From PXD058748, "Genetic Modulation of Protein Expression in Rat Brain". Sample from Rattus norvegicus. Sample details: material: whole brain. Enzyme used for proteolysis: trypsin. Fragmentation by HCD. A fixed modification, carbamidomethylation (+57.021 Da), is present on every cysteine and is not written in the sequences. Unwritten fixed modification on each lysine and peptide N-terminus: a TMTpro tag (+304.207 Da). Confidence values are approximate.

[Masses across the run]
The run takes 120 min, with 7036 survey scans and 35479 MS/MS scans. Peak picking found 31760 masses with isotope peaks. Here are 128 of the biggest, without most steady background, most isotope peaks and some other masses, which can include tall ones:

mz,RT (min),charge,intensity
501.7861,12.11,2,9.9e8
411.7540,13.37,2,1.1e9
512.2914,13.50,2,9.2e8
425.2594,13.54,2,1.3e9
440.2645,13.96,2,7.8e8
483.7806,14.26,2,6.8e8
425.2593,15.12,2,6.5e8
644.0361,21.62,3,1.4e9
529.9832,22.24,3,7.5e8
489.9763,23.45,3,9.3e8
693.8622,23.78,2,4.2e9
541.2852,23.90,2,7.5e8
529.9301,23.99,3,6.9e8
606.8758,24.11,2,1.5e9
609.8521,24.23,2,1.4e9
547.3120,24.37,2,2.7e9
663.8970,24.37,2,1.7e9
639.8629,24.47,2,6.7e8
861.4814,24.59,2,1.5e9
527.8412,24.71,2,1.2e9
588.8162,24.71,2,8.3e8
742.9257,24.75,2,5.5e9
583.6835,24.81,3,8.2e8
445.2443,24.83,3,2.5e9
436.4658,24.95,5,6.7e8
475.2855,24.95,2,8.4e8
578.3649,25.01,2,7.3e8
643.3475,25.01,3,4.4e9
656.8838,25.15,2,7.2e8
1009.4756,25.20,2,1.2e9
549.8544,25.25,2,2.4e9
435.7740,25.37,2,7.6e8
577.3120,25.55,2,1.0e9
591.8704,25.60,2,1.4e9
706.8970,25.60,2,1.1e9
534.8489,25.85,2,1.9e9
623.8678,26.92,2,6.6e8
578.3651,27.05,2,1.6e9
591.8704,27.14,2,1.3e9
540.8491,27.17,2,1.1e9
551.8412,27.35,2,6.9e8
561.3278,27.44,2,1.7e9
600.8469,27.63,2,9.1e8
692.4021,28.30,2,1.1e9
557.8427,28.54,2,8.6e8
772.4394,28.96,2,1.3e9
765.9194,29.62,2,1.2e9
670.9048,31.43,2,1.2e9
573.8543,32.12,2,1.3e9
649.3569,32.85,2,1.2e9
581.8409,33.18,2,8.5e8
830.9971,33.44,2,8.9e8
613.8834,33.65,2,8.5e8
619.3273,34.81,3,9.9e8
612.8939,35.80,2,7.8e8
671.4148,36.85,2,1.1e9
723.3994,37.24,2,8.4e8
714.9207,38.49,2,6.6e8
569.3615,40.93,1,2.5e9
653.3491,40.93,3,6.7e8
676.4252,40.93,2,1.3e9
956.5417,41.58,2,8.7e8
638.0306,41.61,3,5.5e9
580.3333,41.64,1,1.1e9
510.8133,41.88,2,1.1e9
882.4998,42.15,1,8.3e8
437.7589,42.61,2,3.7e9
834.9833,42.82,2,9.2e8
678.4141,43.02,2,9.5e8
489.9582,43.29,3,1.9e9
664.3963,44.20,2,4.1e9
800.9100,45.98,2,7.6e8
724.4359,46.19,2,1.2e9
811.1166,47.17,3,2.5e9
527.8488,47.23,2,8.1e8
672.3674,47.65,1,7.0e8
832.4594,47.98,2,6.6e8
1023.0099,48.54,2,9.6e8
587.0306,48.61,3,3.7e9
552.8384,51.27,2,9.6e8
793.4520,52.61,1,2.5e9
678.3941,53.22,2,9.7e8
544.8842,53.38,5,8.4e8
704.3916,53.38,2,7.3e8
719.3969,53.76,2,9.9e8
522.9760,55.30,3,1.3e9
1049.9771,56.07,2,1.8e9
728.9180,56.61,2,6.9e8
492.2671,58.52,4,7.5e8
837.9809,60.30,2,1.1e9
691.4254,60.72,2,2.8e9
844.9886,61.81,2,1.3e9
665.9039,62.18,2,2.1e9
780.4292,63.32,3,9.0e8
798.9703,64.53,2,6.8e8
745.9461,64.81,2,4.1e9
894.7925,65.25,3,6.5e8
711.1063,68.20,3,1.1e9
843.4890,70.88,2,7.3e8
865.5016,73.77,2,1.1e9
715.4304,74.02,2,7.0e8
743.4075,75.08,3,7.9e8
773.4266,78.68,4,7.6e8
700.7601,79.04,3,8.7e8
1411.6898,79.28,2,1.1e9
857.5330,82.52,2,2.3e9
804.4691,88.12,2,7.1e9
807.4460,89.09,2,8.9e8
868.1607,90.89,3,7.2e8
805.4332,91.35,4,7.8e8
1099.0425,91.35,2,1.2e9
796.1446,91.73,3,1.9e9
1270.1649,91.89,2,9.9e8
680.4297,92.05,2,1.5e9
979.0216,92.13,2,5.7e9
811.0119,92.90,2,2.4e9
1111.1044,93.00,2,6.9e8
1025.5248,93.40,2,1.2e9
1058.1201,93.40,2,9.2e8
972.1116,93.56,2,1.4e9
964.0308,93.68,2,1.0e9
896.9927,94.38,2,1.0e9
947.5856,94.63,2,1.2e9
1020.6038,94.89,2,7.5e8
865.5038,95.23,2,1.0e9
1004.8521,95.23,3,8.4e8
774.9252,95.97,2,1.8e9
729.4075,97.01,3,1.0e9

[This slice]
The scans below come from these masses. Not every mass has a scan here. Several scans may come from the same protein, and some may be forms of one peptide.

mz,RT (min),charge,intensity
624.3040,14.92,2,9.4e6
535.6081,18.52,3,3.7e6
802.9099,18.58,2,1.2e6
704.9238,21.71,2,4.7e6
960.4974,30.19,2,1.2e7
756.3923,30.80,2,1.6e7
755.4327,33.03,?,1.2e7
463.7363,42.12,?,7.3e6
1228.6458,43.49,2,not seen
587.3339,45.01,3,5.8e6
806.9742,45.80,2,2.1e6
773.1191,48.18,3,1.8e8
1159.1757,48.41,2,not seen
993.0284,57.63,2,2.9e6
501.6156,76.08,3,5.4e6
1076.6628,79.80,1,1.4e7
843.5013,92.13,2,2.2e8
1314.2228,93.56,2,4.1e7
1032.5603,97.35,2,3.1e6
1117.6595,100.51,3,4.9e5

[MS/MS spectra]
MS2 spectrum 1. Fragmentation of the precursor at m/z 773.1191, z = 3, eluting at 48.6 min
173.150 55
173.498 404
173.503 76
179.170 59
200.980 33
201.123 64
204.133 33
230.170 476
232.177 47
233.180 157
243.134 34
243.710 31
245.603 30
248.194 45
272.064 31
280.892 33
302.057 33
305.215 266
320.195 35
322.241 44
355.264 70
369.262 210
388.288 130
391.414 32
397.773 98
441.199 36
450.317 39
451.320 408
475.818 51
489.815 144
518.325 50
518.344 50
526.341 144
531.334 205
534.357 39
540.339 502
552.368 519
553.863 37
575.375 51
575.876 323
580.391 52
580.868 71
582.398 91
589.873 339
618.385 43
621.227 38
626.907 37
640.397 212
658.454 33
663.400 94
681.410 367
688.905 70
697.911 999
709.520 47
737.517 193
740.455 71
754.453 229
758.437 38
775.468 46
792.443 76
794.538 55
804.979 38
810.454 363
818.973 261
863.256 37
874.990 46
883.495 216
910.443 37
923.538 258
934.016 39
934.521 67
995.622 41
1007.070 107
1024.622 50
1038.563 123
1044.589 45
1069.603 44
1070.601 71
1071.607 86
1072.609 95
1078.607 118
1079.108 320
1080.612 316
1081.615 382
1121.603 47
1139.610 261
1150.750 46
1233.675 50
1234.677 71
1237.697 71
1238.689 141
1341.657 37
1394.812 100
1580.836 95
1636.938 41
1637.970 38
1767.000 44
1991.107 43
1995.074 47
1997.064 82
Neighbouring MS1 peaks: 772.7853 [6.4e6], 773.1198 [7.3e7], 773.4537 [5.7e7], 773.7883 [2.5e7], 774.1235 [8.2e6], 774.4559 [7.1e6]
Peptide call: KGPSTVTDLEETK (confidence 99%)
Marked peaks: 451.320 [y1]; 552.368 [y2]; 681.410 [y3]; 810.454 [y4]; 923.538 [y5]; 1038.563 [y6]; 1139.610 [y7]; 1238.689 [y8]; 1580.836 [y12]; 737.517 [b1]; 369.262 [b1²⁺]; 794.538 [b2]; 397.773 [b2²⁺]; 489.815 [b4²⁺]; 540.339 [b5²⁺]; 589.873 [b6²⁺]; 640.397 [b7²⁺]; 1394.812 [b8]; 697.911 [b8²⁺]; 754.453 [b9²⁺]; 1636.938 [b10]; 818.973 [b10²⁺]; 883.495 [b11²⁺]; 934.016 [b12²⁺]; 534.357 [y2-H2O]; 663.400 [y3-H2O]; 792.443 [y4-H2O]; 1121.603 [y7-H2O]; 531.334 [b5-H2O²⁺]; 580.868 [b6-H2O²⁺]; 688.905 [b8-H2O²⁺]; 874.990 [b11-NH3²⁺]; 709.520 [a1]; 201.123 [int. TV]; 243.134 [int. LE]; 305.215 [tag ion]; 934.521 [b12²⁺+i]

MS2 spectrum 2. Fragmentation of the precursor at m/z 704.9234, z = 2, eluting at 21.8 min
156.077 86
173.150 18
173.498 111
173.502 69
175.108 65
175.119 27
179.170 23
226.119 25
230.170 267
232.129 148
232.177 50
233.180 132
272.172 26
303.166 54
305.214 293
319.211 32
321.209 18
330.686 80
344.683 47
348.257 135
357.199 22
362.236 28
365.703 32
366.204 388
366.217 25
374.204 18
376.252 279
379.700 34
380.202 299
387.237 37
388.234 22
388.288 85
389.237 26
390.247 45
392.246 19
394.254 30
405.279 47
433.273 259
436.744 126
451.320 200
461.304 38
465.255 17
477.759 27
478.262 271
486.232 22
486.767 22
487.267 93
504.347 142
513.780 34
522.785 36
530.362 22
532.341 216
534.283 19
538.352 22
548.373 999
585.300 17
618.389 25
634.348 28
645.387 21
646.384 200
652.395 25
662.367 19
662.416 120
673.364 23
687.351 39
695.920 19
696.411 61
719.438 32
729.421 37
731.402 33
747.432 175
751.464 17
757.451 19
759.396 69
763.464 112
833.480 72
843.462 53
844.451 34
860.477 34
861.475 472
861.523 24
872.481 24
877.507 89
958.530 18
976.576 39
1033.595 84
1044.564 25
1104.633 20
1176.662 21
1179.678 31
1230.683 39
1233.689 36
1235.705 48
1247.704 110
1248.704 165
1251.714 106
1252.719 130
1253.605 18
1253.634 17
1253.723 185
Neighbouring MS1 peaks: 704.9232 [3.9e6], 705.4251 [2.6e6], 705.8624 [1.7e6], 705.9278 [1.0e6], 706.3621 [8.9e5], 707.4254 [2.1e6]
Peptide call: AGVNTNPK (confidence 99%)
Marked peaks: 451.320 [y1]; 548.373 [y2]; 662.416 [y3]; 763.464 [y4]; 877.507 [y5]; 976.576 [y6]; 1033.595 [y7]; 376.252 [b1]; 433.273 [b2]; 532.341 [b3]; 646.384 [b4]; 747.432 [b5]; 861.475 [b6]; 958.530 [b7]; 530.362 [y2-H2O]; 645.387 [y3-NH3]; 860.477 [y5-NH3]; 729.421 [b5-H2O]; 843.462 [b6-H2O]; 844.451 [b6-NH3]; 348.257 [a1]; 405.279 [a2]; 504.347 [a3]; 618.389 [a4]; 719.438 [a5]; 833.480 [a6]; 695.920 [precursor-H2O²⁺]; 696.411 [precursor-NH3²⁺]; 305.214 [tag ion]

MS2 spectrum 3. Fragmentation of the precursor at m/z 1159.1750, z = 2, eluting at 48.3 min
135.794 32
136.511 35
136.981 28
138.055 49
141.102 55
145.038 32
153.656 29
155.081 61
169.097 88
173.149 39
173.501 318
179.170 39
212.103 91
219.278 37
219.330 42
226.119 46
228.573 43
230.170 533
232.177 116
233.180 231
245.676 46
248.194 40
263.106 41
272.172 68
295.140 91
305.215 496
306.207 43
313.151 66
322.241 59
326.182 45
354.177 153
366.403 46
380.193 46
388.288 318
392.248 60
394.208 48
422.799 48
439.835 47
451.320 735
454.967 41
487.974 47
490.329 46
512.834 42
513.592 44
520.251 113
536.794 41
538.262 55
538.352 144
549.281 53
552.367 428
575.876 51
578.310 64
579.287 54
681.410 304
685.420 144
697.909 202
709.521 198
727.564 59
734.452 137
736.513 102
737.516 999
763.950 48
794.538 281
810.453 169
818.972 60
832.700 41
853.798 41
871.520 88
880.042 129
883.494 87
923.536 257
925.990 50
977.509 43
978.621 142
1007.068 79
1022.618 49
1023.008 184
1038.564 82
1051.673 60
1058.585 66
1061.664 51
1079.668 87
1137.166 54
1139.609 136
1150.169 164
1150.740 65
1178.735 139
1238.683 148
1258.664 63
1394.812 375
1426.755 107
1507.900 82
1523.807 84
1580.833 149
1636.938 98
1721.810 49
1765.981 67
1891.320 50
The same neutral mass as scan 1, at another charge and at about the same time. Recurring here: scan 1's y2, y3, y4, y5, y6, y7, y8 and y12.
Peptide call: KGPSTVTDLEETK (confidence 99%)
Marked peaks: 451.320 [y1]; 552.367 [y2]; 681.410 [y3]; 810.453 [y4]; 923.536 [y5]; 1038.564 [y6]; 1139.609 [y7]; 1238.683 [y8]; 1426.755 [y10]; 1523.807 [y11]; 1580.833 [y12]; 737.516 [b1]; 794.538 [b2]; 978.621 [b4]; 1079.668 [b5]; 1178.735 [b6]; 1394.812 [b8]; 697.909 [b8²⁺]; 1507.900 [b9]; 1636.938 [b10]; 818.972 [b10²⁺]; 1765.981 [b11]; 883.494 [b11²⁺]; 1061.664 [b5-H2O]; 709.521 [a1]; 1051.673 [a5]; 1150.740 [a6]; 1150.169 [precursor-H2O²⁺]; 155.081 [int. GP]; 305.215 [tag ion]

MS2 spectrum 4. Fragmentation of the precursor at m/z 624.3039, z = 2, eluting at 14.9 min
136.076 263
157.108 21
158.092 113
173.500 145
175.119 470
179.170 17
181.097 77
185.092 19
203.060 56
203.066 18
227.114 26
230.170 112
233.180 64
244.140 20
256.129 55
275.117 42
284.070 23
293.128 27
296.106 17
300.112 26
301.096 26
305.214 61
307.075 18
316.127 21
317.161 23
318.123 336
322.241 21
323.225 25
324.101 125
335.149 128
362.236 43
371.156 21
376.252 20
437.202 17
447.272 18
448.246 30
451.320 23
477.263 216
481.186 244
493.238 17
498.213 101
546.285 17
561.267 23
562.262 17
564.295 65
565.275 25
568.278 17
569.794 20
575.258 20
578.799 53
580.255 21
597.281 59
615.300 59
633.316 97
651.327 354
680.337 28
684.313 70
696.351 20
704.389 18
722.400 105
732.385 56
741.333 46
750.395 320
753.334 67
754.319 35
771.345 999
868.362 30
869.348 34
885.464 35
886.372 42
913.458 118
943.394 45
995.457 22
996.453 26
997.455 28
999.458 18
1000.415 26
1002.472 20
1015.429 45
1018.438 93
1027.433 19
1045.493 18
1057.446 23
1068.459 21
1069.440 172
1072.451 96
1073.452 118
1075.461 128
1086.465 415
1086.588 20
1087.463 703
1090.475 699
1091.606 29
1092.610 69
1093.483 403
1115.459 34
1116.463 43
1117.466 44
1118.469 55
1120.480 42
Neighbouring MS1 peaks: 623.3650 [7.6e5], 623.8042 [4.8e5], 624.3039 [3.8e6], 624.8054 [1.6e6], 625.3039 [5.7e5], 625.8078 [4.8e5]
Peptide call: GDSSVYCR (confidence 99%)
Marked peaks: 175.119 [y1]; 335.149 [y2]; 498.213 [y3]; 597.281 [y4]; 684.313 [y5]; 771.345 [y6]; 886.372 [y7]; 362.236 [b1]; 477.263 [b2]; 564.295 [b3]; 651.327 [b4]; 750.395 [b5]; 913.458 [b6]; 157.108 [y1-H2O]; 158.092 [y1-NH3]; 318.123 [y2-NH3]; 481.186 [y3-NH3]; 580.255 [y4-NH3]; 753.334 [y6-H2O]; 754.319 [y6-NH3]; 868.362 [y7-H2O]; 869.348 [y7-NH3]; 546.285 [b3-H2O]; 633.316 [b4-H2O]; 732.385 [b5-H2O]; 722.400 [a5]; 885.464 [a6]; 615.300 [precursor-H2O²⁺]; 203.066 [int. DS]; 296.106 [int. YC-CO]; 324.101 [int. YC]; 437.202 [int. SSVY]; 136.076 [imm(Y)]; 305.214 [tag ion]

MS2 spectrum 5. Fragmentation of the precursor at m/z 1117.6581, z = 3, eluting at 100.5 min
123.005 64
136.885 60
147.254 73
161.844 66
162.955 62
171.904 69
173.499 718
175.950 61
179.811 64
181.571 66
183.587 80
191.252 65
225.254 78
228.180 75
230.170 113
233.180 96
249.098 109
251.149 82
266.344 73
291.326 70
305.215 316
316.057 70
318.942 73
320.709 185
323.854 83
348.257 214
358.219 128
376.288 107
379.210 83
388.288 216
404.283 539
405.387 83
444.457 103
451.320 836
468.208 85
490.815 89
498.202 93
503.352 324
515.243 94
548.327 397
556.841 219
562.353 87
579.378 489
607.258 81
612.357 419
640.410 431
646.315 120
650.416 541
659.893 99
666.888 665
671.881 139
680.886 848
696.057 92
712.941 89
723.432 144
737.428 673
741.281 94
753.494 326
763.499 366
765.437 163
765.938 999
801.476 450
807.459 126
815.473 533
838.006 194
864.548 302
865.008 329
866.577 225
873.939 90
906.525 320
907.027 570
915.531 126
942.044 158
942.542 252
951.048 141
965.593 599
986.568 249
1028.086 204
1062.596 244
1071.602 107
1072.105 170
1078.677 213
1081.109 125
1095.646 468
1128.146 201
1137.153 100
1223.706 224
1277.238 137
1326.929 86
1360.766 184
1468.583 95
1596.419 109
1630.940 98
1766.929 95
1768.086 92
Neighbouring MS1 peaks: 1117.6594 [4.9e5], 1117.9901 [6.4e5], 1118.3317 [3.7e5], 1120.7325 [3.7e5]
Peptide call: VVHLLNDQHLGVVTAATSLITTLAQK (confidence 99%)
Marked peaks: 451.320 [y1]; 579.378 [y2]; 650.416 [y3]; 763.499 [y4]; 864.548 [y5]; 965.593 [y6]; 1078.677 [y7]; 404.283 [b1]; 503.352 [b2]; 640.410 [b3]; 320.709 [b3²⁺]; 753.494 [b4]; 866.577 [b5]; 490.815 [b6²⁺]; 1095.646 [b7]; 548.327 [b7²⁺]; 1223.706 [b8]; 612.357 [b8²⁺]; 1360.766 [b9]; 680.886 [b9²⁺]; 737.428 [b10²⁺]; 765.938 [b11²⁺]; 815.473 [b12²⁺]; 865.008 [b13²⁺]; 915.531 [b14²⁺]; 951.048 [b15²⁺]; 986.568 [b16²⁺]; 1137.153 [b19²⁺]; 562.353 [y2-NH3]; 671.881 [b9-H2O²⁺]; 906.525 [b14-H2O²⁺]; 907.027 [b14-NH3²⁺]; 942.044 [b15-H2O²⁺]; 942.542 [b15-NH3²⁺]; 1028.086 [b17-H2O²⁺]; 1071.602 [b18-H2O²⁺]; 1072.105 [b18-NH3²⁺]; 1128.146 [b19-H2O²⁺]; 376.288 [a1]; 251.149 [int. HL]; 379.210 [int. QHL]; 305.215 [tag ion]

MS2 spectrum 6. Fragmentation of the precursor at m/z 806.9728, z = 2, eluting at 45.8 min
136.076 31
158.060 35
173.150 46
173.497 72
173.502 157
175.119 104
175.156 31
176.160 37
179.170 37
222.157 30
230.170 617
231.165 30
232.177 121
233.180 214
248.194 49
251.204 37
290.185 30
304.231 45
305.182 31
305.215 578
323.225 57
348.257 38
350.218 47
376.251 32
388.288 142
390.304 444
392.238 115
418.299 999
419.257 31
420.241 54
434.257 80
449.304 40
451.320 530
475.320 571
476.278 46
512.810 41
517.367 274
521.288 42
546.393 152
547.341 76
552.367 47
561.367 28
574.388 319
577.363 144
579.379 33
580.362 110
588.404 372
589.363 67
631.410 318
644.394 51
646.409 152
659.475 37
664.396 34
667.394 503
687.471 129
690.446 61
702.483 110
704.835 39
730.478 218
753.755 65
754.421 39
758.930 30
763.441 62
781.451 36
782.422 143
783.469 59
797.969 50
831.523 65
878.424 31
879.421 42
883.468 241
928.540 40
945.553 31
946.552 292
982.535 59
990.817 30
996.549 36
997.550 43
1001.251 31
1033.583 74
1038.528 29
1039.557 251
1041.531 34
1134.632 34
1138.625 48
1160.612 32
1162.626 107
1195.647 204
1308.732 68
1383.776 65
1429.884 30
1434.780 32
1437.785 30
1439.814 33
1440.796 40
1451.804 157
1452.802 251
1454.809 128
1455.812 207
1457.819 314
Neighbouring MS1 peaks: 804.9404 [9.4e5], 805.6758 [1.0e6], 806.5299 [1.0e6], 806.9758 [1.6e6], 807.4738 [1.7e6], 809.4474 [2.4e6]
Peptide call: LGVGVTDSEK (confidence 99%)
Marked peaks: 451.320 [y1]; 580.362 [y2]; 667.394 [y3]; 782.422 [y4]; 883.468 [y5]; 982.535 [y6]; 1039.557 [y7]; 1138.625 [y8]; 1195.647 [y9]; 418.299 [b1]; 475.320 [b2]; 574.388 [b3]; 631.410 [b4]; 730.478 [b5]; 831.523 [b6]; 946.552 [b7]; 1033.583 [b8]; 1162.626 [b9]; 928.540 [b7-H2O]; 390.304 [a1]; 546.393 [a3]; 702.483 [a5]; 1134.632 [a9]; 797.969 [precursor-H2O²⁺]; 305.215 [tag ion]

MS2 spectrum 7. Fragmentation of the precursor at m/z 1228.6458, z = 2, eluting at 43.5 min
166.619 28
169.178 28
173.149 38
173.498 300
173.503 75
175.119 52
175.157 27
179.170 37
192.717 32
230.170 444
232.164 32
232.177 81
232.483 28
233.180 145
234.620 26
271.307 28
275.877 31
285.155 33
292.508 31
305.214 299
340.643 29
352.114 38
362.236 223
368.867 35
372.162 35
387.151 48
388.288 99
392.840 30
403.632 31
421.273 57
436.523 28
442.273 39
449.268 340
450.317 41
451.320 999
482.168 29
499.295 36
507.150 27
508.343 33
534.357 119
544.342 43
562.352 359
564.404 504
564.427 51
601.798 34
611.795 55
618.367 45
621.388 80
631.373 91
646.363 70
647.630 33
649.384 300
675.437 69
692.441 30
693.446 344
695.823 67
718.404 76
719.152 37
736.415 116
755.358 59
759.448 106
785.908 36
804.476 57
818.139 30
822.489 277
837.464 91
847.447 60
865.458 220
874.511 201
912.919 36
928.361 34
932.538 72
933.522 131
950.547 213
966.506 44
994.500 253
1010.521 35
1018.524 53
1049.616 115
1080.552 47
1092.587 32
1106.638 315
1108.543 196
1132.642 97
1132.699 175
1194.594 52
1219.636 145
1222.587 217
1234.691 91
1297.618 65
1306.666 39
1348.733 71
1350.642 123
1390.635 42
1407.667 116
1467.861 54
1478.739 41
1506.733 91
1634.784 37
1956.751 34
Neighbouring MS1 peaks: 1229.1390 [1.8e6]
Peptide call: GSLSSEENNQGVQEELK (confidence 99%)
Marked peaks: 451.320 [y1]; 564.404 [y2]; 693.446 [y3]; 822.489 [y4]; 950.547 [y5]; 1049.616 [y6]; 1106.638 [y7]; 1234.691 [y8]; 1348.733 [y9]; 362.236 [b1]; 449.268 [b2]; 562.352 [b3]; 649.384 [b4]; 736.415 [b5]; 865.458 [b6]; 994.500 [b7]; 1108.543 [b8]; 1222.587 [b9]; 1350.642 [b10]; 1407.667 [b11]; 1506.733 [b12]; 1634.784 [b13]; 675.437 [y3-H2O]; 804.476 [y4-H2O]; 932.538 [y5-H2O]; 933.522 [y5-NH3]; 544.342 [b3-H2O]; 631.373 [b4-H2O]; 718.404 [b5-H2O]; 847.447 [b6-H2O]; 1390.635 [b11-NH3]; 421.273 [a2]; 534.357 [a3]; 621.388 [a4]; 837.464 [a6]; 966.506 [a7]; 1080.552 [a8]; 1194.594 [a9]; 1478.739 [a12]; 1219.636 [precursor-H2O²⁺]; 285.155 [int. QGV]; 387.151 [int. QEE]; 305.214 [tag ion]

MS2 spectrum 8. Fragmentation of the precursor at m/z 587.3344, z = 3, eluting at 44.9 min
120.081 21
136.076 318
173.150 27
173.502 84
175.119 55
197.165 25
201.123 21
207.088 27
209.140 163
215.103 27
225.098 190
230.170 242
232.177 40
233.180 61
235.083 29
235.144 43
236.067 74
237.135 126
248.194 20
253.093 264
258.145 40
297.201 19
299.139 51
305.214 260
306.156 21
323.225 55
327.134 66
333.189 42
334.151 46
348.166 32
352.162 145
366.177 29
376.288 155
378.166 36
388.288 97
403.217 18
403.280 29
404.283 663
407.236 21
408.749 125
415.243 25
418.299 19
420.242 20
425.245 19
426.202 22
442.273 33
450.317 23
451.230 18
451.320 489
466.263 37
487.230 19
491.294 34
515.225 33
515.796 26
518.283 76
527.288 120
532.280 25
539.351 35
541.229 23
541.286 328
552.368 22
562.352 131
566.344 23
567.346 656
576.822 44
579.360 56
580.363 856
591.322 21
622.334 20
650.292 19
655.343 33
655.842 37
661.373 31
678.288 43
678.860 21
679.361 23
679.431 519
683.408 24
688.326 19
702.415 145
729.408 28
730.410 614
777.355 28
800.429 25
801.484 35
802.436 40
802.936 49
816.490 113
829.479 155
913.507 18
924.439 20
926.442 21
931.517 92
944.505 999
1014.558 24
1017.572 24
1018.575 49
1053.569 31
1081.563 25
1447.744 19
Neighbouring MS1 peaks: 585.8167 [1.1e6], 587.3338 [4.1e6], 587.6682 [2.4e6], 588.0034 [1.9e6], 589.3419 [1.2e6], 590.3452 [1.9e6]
Peptide call: VYYVDHVEK (confidence 99%)
Marked peaks: 451.320 [y1]; 580.363 [y2]; 679.431 [y3]; 816.490 [y4]; 408.749 [y4²⁺]; 931.517 [y5]; 466.263 [y5²⁺]; 515.796 [y6²⁺]; 678.860 [y8²⁺]; 404.283 [b1]; 567.346 [b2]; 730.410 [b3]; 829.479 [b4]; 944.505 [b5]; 1081.563 [b6]; 541.286 [b6²⁺]; 655.343 [b8²⁺]; 562.352 [y2-H2O]; 913.507 [y5-H2O]; 532.280 [b6-H2O²⁺]; 376.288 [a1]; 539.351 [a2]; 702.415 [a3]; 801.484 [a4]; 1053.569 [a6]; 209.140 [int. HV-CO]; 215.103 [int. VD]; 225.098 [int. DH-CO]; 237.135 [int. HV]; 253.093 [int. DH]; 299.139 [int. YY-CO]; 327.134 [int. YY]; 348.166 [int. HVE-H2O]; 352.162 [int. VDH]; 366.177 [int. HVE]; 378.166 [int. YVD]; 426.202 [int. YYV]; 451.230 [int. VDHV]; 515.225 [int. YVDH]; 541.229 [int. YYVD]; 136.076 [imm(Y)]; 305.214 [tag ion]; 655.842 [b8²⁺+i]; 679.361 [y8²⁺+i]

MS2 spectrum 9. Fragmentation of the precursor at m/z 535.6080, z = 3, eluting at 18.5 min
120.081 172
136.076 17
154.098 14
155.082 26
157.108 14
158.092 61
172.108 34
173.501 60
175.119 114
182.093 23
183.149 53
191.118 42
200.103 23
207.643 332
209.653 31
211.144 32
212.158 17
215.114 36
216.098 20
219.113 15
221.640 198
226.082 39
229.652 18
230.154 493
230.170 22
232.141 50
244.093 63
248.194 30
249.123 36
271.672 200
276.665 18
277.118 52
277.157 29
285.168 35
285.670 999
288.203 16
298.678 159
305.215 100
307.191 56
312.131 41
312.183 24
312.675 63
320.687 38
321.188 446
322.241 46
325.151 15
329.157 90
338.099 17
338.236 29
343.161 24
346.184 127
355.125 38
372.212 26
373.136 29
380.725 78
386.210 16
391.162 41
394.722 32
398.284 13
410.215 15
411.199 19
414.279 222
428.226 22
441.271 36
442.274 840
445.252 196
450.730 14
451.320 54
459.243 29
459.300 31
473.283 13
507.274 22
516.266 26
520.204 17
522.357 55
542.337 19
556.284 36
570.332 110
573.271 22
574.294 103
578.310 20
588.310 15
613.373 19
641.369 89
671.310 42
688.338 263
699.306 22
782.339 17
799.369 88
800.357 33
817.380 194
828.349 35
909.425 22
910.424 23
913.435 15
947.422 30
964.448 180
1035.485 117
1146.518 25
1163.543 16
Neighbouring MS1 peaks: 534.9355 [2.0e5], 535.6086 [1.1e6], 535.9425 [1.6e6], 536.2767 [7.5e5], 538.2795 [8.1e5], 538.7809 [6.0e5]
Peptide call: HQAFENEVNGR (confidence 99%)
Marked peaks: 175.119 [y1]; 232.141 [y2]; 346.184 [y3]; 445.252 [y4]; 574.294 [y5]; 688.338 [y6]; 817.380 [y7]; 964.448 [y8]; 1035.485 [y9]; 1163.543 [y10]; 442.274 [b1]; 221.640 [b1²⁺]; 570.332 [b2]; 285.670 [b2²⁺]; 641.369 [b3]; 321.188 [b3²⁺]; 394.722 [b4²⁺]; 459.243 [b5²⁺]; 516.266 [b6²⁺]; 157.108 [y1-H2O]; 158.092 [y1-NH3]; 215.114 [y2-NH3]; 329.157 [y3-NH3]; 428.226 [y4-NH3]; 556.284 [y5-H2O]; 671.310 [y6-NH3]; 799.369 [y7-H2O]; 800.357 [y7-NH3]; 947.422 [y8-NH3]; 1146.518 [y10-NH3]; 573.271 [y10-H2O²⁺]; 276.665 [b2-H2O²⁺]; 277.157 [b2-NH3²⁺]; 312.183 [b3-H2O²⁺]; 312.675 [b3-NH3²⁺]; 386.210 [b4-NH3²⁺]; 450.730 [b5-NH3²⁺]; 414.279 [a1]; 542.337 [a2]; 613.373 [a3]; 172.108 [int. QA-CO]; 191.118 [int. AF-CO]; 200.103 [int. QA]; 216.098 [int. EN-CO]; 219.113 [int. AF]; 226.082 [int. EN-H2O]; 244.093 [int. EN]; 249.123 [int. FE-CO]; 277.118 [int. FE]; 325.151 [int. NEV-H2O]; 343.161 [int. NEV]; 355.125 [int. ENE-H2O]; 373.136 [int. ENE]; 391.162 [int. FEN]; 520.204 [int. FENE]; 120.081 [imm(F)]; 305.215 [tag ion]

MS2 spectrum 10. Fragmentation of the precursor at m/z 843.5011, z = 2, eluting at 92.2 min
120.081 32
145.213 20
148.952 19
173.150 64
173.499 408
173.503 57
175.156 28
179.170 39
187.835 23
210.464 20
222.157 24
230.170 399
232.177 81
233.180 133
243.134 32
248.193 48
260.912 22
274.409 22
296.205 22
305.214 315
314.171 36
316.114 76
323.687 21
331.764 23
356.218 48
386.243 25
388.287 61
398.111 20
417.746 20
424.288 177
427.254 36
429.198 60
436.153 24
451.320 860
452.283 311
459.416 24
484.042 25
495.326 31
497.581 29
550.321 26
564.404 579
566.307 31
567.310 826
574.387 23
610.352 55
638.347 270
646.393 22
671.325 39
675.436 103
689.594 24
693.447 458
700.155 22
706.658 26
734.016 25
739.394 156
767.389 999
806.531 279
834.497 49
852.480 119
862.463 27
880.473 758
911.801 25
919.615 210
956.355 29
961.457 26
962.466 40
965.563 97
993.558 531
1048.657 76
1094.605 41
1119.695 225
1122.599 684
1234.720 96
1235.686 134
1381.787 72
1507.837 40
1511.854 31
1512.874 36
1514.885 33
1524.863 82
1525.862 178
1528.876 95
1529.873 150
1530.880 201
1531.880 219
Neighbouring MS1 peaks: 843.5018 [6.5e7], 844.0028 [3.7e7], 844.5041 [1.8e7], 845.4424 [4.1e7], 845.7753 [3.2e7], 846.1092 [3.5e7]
Peptide call: FDAELLEIK (confidence 99%)
Marked peaks: 451.320 [y1]; 564.404 [y2]; 693.447 [y3]; 806.531 [y4]; 919.615 [y5]; 1048.657 [y6]; 1119.695 [y7]; 1234.720 [y8]; 452.283 [b1]; 567.310 [b2]; 638.347 [b3]; 767.389 [b4]; 880.473 [b5]; 993.558 [b6]; 1122.599 [b7]; 1235.686 [b8]; 675.436 [y3-H2O]; 862.463 [b5-H2O]; 424.288 [a1]; 610.352 [a3]; 739.394 [a4]; 852.480 [a5]; 965.563 [a6]; 1094.605 [a7]; 834.497 [precursor-H2O²⁺]; 243.134 [int. EL]; 314.171 [int. AEL]; 316.114 [int. DAE]; 356.218 [int. ELL]; 427.254 [int. AELL]; 429.198 [int. DAEL]; 120.081 [imm(F)]; 305.214 [tag ion]

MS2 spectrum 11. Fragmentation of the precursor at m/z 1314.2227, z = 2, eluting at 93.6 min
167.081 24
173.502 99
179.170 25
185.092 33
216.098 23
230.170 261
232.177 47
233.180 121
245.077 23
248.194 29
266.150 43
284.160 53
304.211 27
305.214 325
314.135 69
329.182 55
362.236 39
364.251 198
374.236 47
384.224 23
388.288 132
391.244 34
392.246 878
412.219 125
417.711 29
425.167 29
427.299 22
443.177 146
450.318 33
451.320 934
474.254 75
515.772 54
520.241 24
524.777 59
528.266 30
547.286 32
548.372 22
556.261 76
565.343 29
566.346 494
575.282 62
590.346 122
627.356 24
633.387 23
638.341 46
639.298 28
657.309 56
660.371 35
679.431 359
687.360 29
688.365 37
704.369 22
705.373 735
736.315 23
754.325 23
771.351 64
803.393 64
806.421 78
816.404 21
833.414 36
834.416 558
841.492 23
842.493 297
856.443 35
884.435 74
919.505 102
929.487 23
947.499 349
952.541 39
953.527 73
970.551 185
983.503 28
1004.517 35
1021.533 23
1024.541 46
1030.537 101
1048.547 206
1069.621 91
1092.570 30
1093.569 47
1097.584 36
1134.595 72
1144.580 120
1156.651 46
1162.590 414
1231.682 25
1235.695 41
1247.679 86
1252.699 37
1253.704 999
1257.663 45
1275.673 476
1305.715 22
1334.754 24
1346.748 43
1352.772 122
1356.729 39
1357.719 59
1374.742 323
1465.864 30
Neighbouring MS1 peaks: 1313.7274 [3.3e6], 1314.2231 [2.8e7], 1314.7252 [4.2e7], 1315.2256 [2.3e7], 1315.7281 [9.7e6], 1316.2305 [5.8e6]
Peptide call: SPTDEITNLVPSVQYLDK (confidence 99%)
Marked peaks: 451.320 [y1]; 566.346 [y2]; 679.431 [y3]; 842.493 [y4]; 970.551 [y5]; 1069.621 [y6]; 1156.651 [y7]; 1253.704 [y8]; 1352.772 [y9]; 1465.864 [y10]; 392.246 [b1]; 590.346 [b3]; 705.373 [b4]; 834.416 [b5]; 947.499 [b6]; 1048.547 [b7]; 1162.590 [b8]; 1275.673 [b9]; 1374.742 [b10]; 952.541 [y5-H2O]; 953.527 [y5-NH3]; 1235.695 [y8-H2O]; 1334.754 [y9-H2O]; 687.360 [b4-H2O]; 816.404 [b5-H2O]; 929.487 [b6-H2O]; 1030.537 [b7-H2O]; 1144.580 [b8-H2O]; 1257.663 [b9-H2O]; 1356.729 [b10-H2O]; 1357.719 [b10-NH3]; 364.251 [a1]; 806.421 [a5]; 919.505 [a6]; 1134.595 [a8]; 1247.679 [a9]; 1346.748 [a10]; 1305.715 [precursor-NH3²⁺]; 167.081 [int. PS-H2O]; 185.092 [int. PS]; 216.098 [int. TN]; 245.077 [int. DE]; 266.150 [int. VPS-H2O]; 284.160 [int. VPS]; 314.135 [int. PTD]; 329.182 [int. ITN]; 412.219 [int. PSVQ]; 443.177 [int. PTDE]; 520.241 [int. QYLD]; 556.261 [int. PTDEI]; 575.282 [int. PSVQY]; 657.309 [int. PTDEIT]; 688.365 [int. PSVQYL]; 305.214 [tag ion]

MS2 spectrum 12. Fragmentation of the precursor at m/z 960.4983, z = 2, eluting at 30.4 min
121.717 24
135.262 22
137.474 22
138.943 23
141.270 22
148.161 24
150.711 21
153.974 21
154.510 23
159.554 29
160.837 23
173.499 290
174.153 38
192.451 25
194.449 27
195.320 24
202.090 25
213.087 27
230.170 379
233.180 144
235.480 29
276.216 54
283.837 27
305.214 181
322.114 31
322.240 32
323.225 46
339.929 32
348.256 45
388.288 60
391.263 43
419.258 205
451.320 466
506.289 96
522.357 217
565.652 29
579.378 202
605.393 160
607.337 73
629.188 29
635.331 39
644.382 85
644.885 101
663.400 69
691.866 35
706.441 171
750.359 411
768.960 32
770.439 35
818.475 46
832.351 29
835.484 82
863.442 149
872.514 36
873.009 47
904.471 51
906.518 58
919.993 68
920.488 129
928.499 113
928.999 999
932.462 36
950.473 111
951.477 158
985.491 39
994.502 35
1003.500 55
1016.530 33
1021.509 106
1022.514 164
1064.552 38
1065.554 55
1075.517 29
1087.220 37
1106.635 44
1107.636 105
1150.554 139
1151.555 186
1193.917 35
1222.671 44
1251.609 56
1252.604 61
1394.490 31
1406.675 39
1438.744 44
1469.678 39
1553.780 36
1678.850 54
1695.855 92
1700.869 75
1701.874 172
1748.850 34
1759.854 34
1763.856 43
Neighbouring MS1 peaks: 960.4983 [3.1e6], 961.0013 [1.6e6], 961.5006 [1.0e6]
Peptide call: NSEDLSAETM(ox)AK (confidence 99%)
Marked peaks: 451.320 [y1]; 522.357 [y2]; 770.439 [y4]; 419.258 [b1]; 506.289 [b2]; 635.331 [b3]; 750.359 [b4]; 863.442 [b5]; 950.473 [b6]; 1021.509 [b7]; 1150.554 [b8]; 1251.609 [b9]; 1469.678 [b11]; 605.393 [y3-CH4SO]; 706.441 [y4-CH4SO]; 835.484 [y5-CH4SO]; 906.518 [y6-CH4SO]; 1106.635 [y8-CH4SO]; 932.462 [b6-H2O]; 1003.500 [b7-H2O]; 391.263 [a1]; 607.337 [a3]; 928.499 [precursor-CH4SO²⁺]; 305.214 [tag ion]; 1151.555 [b8+i]; 1252.604 [b9+i]

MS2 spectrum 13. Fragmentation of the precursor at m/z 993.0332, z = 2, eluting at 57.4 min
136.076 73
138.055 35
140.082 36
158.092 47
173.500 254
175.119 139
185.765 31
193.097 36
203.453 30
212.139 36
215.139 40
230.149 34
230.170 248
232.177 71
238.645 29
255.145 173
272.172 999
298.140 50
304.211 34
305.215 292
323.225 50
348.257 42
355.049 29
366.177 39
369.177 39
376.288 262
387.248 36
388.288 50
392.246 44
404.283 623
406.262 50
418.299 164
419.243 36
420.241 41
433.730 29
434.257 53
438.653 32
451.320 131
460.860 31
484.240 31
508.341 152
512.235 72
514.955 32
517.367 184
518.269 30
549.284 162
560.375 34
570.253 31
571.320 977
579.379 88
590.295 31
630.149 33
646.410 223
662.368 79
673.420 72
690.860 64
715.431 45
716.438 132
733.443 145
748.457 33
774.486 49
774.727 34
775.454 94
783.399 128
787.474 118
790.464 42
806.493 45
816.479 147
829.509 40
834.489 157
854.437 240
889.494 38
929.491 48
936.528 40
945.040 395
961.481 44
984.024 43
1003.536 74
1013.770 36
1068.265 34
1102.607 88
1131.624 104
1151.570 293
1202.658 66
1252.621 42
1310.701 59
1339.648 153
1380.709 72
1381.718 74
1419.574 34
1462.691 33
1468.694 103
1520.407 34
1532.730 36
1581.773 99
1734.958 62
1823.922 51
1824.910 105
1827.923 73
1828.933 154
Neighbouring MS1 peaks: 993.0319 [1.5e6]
Peptide call: VLESTPAEAPDGLEPR (confidence 99%)
Marked peaks: 175.119 [y1]; 272.172 [y2]; 571.320 [y5]; 783.399 [y7]; 854.437 [y8]; 1151.570 [y11]; 1252.621 [y12]; 1339.648 [y13]; 1468.694 [y14]; 1581.773 [y15]; 404.283 [b1]; 517.367 [b2]; 646.410 [b3]; 733.443 [b4]; 834.489 [b5]; 1131.624 [b8]; 1202.658 [b9]; 158.092 [y1-NH3]; 255.145 [y2-NH3]; 715.431 [b4-H2O]; 816.479 [b5-H2O]; 376.288 [a1]; 806.493 [a5]; 984.024 [precursor-H2O²⁺]; 298.140 [int. PAE]; 369.177 [int. PAEA]; 512.235 [int. PDGLE]; 305.215 [tag ion]

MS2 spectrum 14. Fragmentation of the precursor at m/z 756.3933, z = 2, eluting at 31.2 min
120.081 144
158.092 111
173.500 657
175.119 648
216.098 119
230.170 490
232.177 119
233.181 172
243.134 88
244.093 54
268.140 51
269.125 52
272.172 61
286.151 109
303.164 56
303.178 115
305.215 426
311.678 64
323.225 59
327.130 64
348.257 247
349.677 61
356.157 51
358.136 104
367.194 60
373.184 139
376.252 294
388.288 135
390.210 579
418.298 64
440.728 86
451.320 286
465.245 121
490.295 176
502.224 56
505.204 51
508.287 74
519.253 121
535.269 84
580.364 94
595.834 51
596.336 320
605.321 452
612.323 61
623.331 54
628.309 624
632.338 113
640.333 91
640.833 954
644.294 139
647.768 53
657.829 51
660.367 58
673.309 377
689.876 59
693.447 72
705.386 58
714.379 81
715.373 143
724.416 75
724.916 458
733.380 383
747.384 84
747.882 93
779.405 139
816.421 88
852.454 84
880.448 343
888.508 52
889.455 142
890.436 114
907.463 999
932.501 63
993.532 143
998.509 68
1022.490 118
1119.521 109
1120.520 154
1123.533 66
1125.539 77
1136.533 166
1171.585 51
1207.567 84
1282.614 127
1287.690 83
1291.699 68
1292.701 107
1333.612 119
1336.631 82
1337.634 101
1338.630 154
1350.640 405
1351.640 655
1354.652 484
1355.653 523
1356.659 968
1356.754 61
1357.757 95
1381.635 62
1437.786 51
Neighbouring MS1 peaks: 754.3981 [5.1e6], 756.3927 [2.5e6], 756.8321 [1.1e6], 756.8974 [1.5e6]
Peptide call: ANDQFLESQR (confidence 99%)
Marked peaks: 175.119 [y1]; 303.178 [y2]; 390.210 [y3]; 519.253 [y4]; 632.338 [y5]; 779.405 [y6]; 907.463 [y7]; 1022.490 [y8]; 1136.533 [y9]; 376.252 [b1]; 490.295 [b2]; 605.321 [b3]; 733.380 [b4]; 880.448 [b5]; 993.532 [b6]; 158.092 [y1-NH3]; 286.151 [y2-NH3]; 373.184 [y3-NH3]; 502.224 [y4-NH3]; 889.455 [y7-H2O]; 890.436 [y7-NH3]; 715.373 [b4-H2O]; 348.257 [a1]; 705.386 [a4]; 852.454 [a5]; 747.384 [precursor-H2O²⁺]; 747.882 [precursor-NH3²⁺]; 358.136 [int. NDQ]; 505.204 [int. NDQF]; 120.081 [imm(F)]; 305.215 [tag ion]

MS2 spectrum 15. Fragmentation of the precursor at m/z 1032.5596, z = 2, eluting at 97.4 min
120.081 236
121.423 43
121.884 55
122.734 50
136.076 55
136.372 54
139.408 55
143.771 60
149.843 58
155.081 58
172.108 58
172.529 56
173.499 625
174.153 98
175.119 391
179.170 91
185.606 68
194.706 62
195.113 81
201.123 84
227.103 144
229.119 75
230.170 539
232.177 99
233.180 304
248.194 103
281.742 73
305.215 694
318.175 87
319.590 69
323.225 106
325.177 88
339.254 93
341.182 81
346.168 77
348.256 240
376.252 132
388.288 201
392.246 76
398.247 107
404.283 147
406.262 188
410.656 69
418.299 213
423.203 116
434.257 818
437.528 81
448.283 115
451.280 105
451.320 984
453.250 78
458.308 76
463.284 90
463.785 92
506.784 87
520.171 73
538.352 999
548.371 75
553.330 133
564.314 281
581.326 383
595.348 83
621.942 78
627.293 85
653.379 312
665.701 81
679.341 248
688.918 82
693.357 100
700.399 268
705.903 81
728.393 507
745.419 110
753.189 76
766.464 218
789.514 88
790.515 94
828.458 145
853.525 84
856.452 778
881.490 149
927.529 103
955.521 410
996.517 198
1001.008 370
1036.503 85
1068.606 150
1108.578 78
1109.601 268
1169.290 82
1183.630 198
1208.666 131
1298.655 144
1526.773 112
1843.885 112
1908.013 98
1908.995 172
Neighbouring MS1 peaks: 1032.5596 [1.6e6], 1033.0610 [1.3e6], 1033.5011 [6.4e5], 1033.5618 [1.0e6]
Peptide call: EFFQVLDDLDSK (confidence 99%)
Marked peaks: 451.320 [y1]; 538.352 [y2]; 653.379 [y3]; 766.464 [y4]; 881.490 [y5]; 996.517 [y6]; 1109.601 [y7]; 1208.666 [y8]; 434.257 [b1]; 581.326 [b2]; 728.393 [b3]; 856.452 [b4]; 955.521 [b5]; 1068.606 [b6]; 1183.630 [b7]; 1298.655 [b8]; 1526.773 [b10]; 406.262 [a1]; 553.330 [a2]; 700.399 [a3]; 828.458 [a4]; 927.529 [a5]; 201.123 [int. LD-CO]; 229.119 [int. LD]; 423.203 [int. FFQ]; 120.081 [imm(F)]; 305.215 [tag ion]

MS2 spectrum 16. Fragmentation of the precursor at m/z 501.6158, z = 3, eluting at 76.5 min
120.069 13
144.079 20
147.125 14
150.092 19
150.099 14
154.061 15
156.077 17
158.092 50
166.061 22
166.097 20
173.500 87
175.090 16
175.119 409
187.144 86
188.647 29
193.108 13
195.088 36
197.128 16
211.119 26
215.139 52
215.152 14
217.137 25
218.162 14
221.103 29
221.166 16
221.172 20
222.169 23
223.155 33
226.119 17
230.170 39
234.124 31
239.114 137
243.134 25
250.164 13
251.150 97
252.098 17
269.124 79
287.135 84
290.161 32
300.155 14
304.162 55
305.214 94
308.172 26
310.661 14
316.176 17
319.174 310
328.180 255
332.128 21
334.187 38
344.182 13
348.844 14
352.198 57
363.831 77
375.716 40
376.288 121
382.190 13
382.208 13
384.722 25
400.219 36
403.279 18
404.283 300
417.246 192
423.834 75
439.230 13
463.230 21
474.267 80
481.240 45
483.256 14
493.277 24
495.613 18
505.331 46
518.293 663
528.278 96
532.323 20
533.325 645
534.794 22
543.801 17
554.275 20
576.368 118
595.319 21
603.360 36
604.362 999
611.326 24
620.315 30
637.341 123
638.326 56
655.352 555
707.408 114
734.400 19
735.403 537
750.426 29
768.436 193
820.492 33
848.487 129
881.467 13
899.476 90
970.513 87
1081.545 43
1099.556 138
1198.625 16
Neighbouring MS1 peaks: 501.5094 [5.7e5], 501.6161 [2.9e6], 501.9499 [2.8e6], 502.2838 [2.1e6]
Peptide call: VEAMLHTLER (confidence 99%)
Marked peaks: 175.119 [y1]; 304.162 [y2]; 417.246 [y3]; 518.293 [y4]; 655.352 [y5]; 328.180 [y5²⁺]; 768.436 [y6]; 384.722 [y6²⁺]; 899.476 [y7]; 970.513 [y8]; 1099.556 [y9]; 404.283 [b1]; 533.325 [b2]; 604.362 [b3]; 735.403 [b4]; 848.487 [b5]; 493.277 [b6²⁺]; 543.801 [b7²⁺]; 158.092 [y1-NH3]; 287.135 [y2-NH3]; 400.219 [y3-NH3]; 637.341 [y5-H2O]; 638.326 [y5-NH3]; 319.174 [y5-H2O²⁺]; 750.426 [y6-H2O]; 375.716 [y6-H2O²⁺]; 881.467 [y7-H2O]; 1081.545 [y9-H2O]; 534.794 [b7-H2O²⁺]; 376.288 [a1]; 505.331 [a2]; 576.368 [a3]; 707.408 [a4]; 820.492 [a5]; 495.613 [precursor-H2O³⁺]; 187.144 [int. TL-CO]; 197.128 [int. TL-H2O]; 211.119 [int. HT-CO]; 215.139 [int. TL]; 221.103 [int. HT-H2O]; 223.155 [int. LH-CO]; 239.114 [int. HT]; 243.134 [int. LE]; 251.150 [int. LH]; 332.128 [int. EAM]; 334.187 [int. LHT-H2O]; 344.182 [int. TLE]; 352.198 [int. LHT]; 382.190 [int. MLH]; 481.240 [int. HTLE]; 305.214 [tag ion]

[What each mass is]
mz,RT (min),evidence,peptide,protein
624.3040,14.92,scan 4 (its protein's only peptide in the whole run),GDSSVYCR,Cr1l (rests on one peptide)
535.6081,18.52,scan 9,HQAFENEVNGR,Spta1
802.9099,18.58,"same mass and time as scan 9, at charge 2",HQAFENEVNGR,Spta1
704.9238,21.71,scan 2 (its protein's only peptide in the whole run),AGVNTNPK,Txnrd2 (rests on one peptide)
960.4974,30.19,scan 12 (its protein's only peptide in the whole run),NSEDLSAETM(ox)AK,Ppme1 (rests on one peptide)
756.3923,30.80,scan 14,ANDQFLESQR,Rabep1
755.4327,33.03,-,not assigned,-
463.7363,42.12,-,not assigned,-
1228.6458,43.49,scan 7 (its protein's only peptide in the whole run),GSLSSEENNQGVQEELK,Myrip (rests on one peptide)
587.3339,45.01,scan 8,VYYVDHVEK,Itch
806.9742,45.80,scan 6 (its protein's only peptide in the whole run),LGVGVTDSEK,Kifc2 (rests on one peptide)
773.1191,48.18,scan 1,KGPSTVTDLEETK,Ap2a2
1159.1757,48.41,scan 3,KGPSTVTDLEETK,Ap2a2
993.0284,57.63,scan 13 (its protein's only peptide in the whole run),VLESTPAEAPDGLEPR,Rapgef6 (rests on one peptide)
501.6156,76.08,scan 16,VEAMLHTLER,Grm5
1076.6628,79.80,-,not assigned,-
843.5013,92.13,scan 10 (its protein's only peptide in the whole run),FDAELLEIK,Rwdd1 (rests on one peptide)
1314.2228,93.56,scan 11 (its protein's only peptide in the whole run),SPTDEITNLVPSVQYLDK,Adcy9 (rests on one peptide)
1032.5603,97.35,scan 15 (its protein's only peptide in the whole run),EFFQVLDDLDSK,Exph5 (rests on one peptide)
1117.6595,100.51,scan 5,VVHLLNDQHLGVVTAATSLITTLAQK,Ap2a2

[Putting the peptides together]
- Scans 1, 3 and 5: 2 peptides of AP-2 complex subunit alpha-2 (Ap2a2, P18484). These scans cover residues 192-217 and 619-631 of its 938 residues.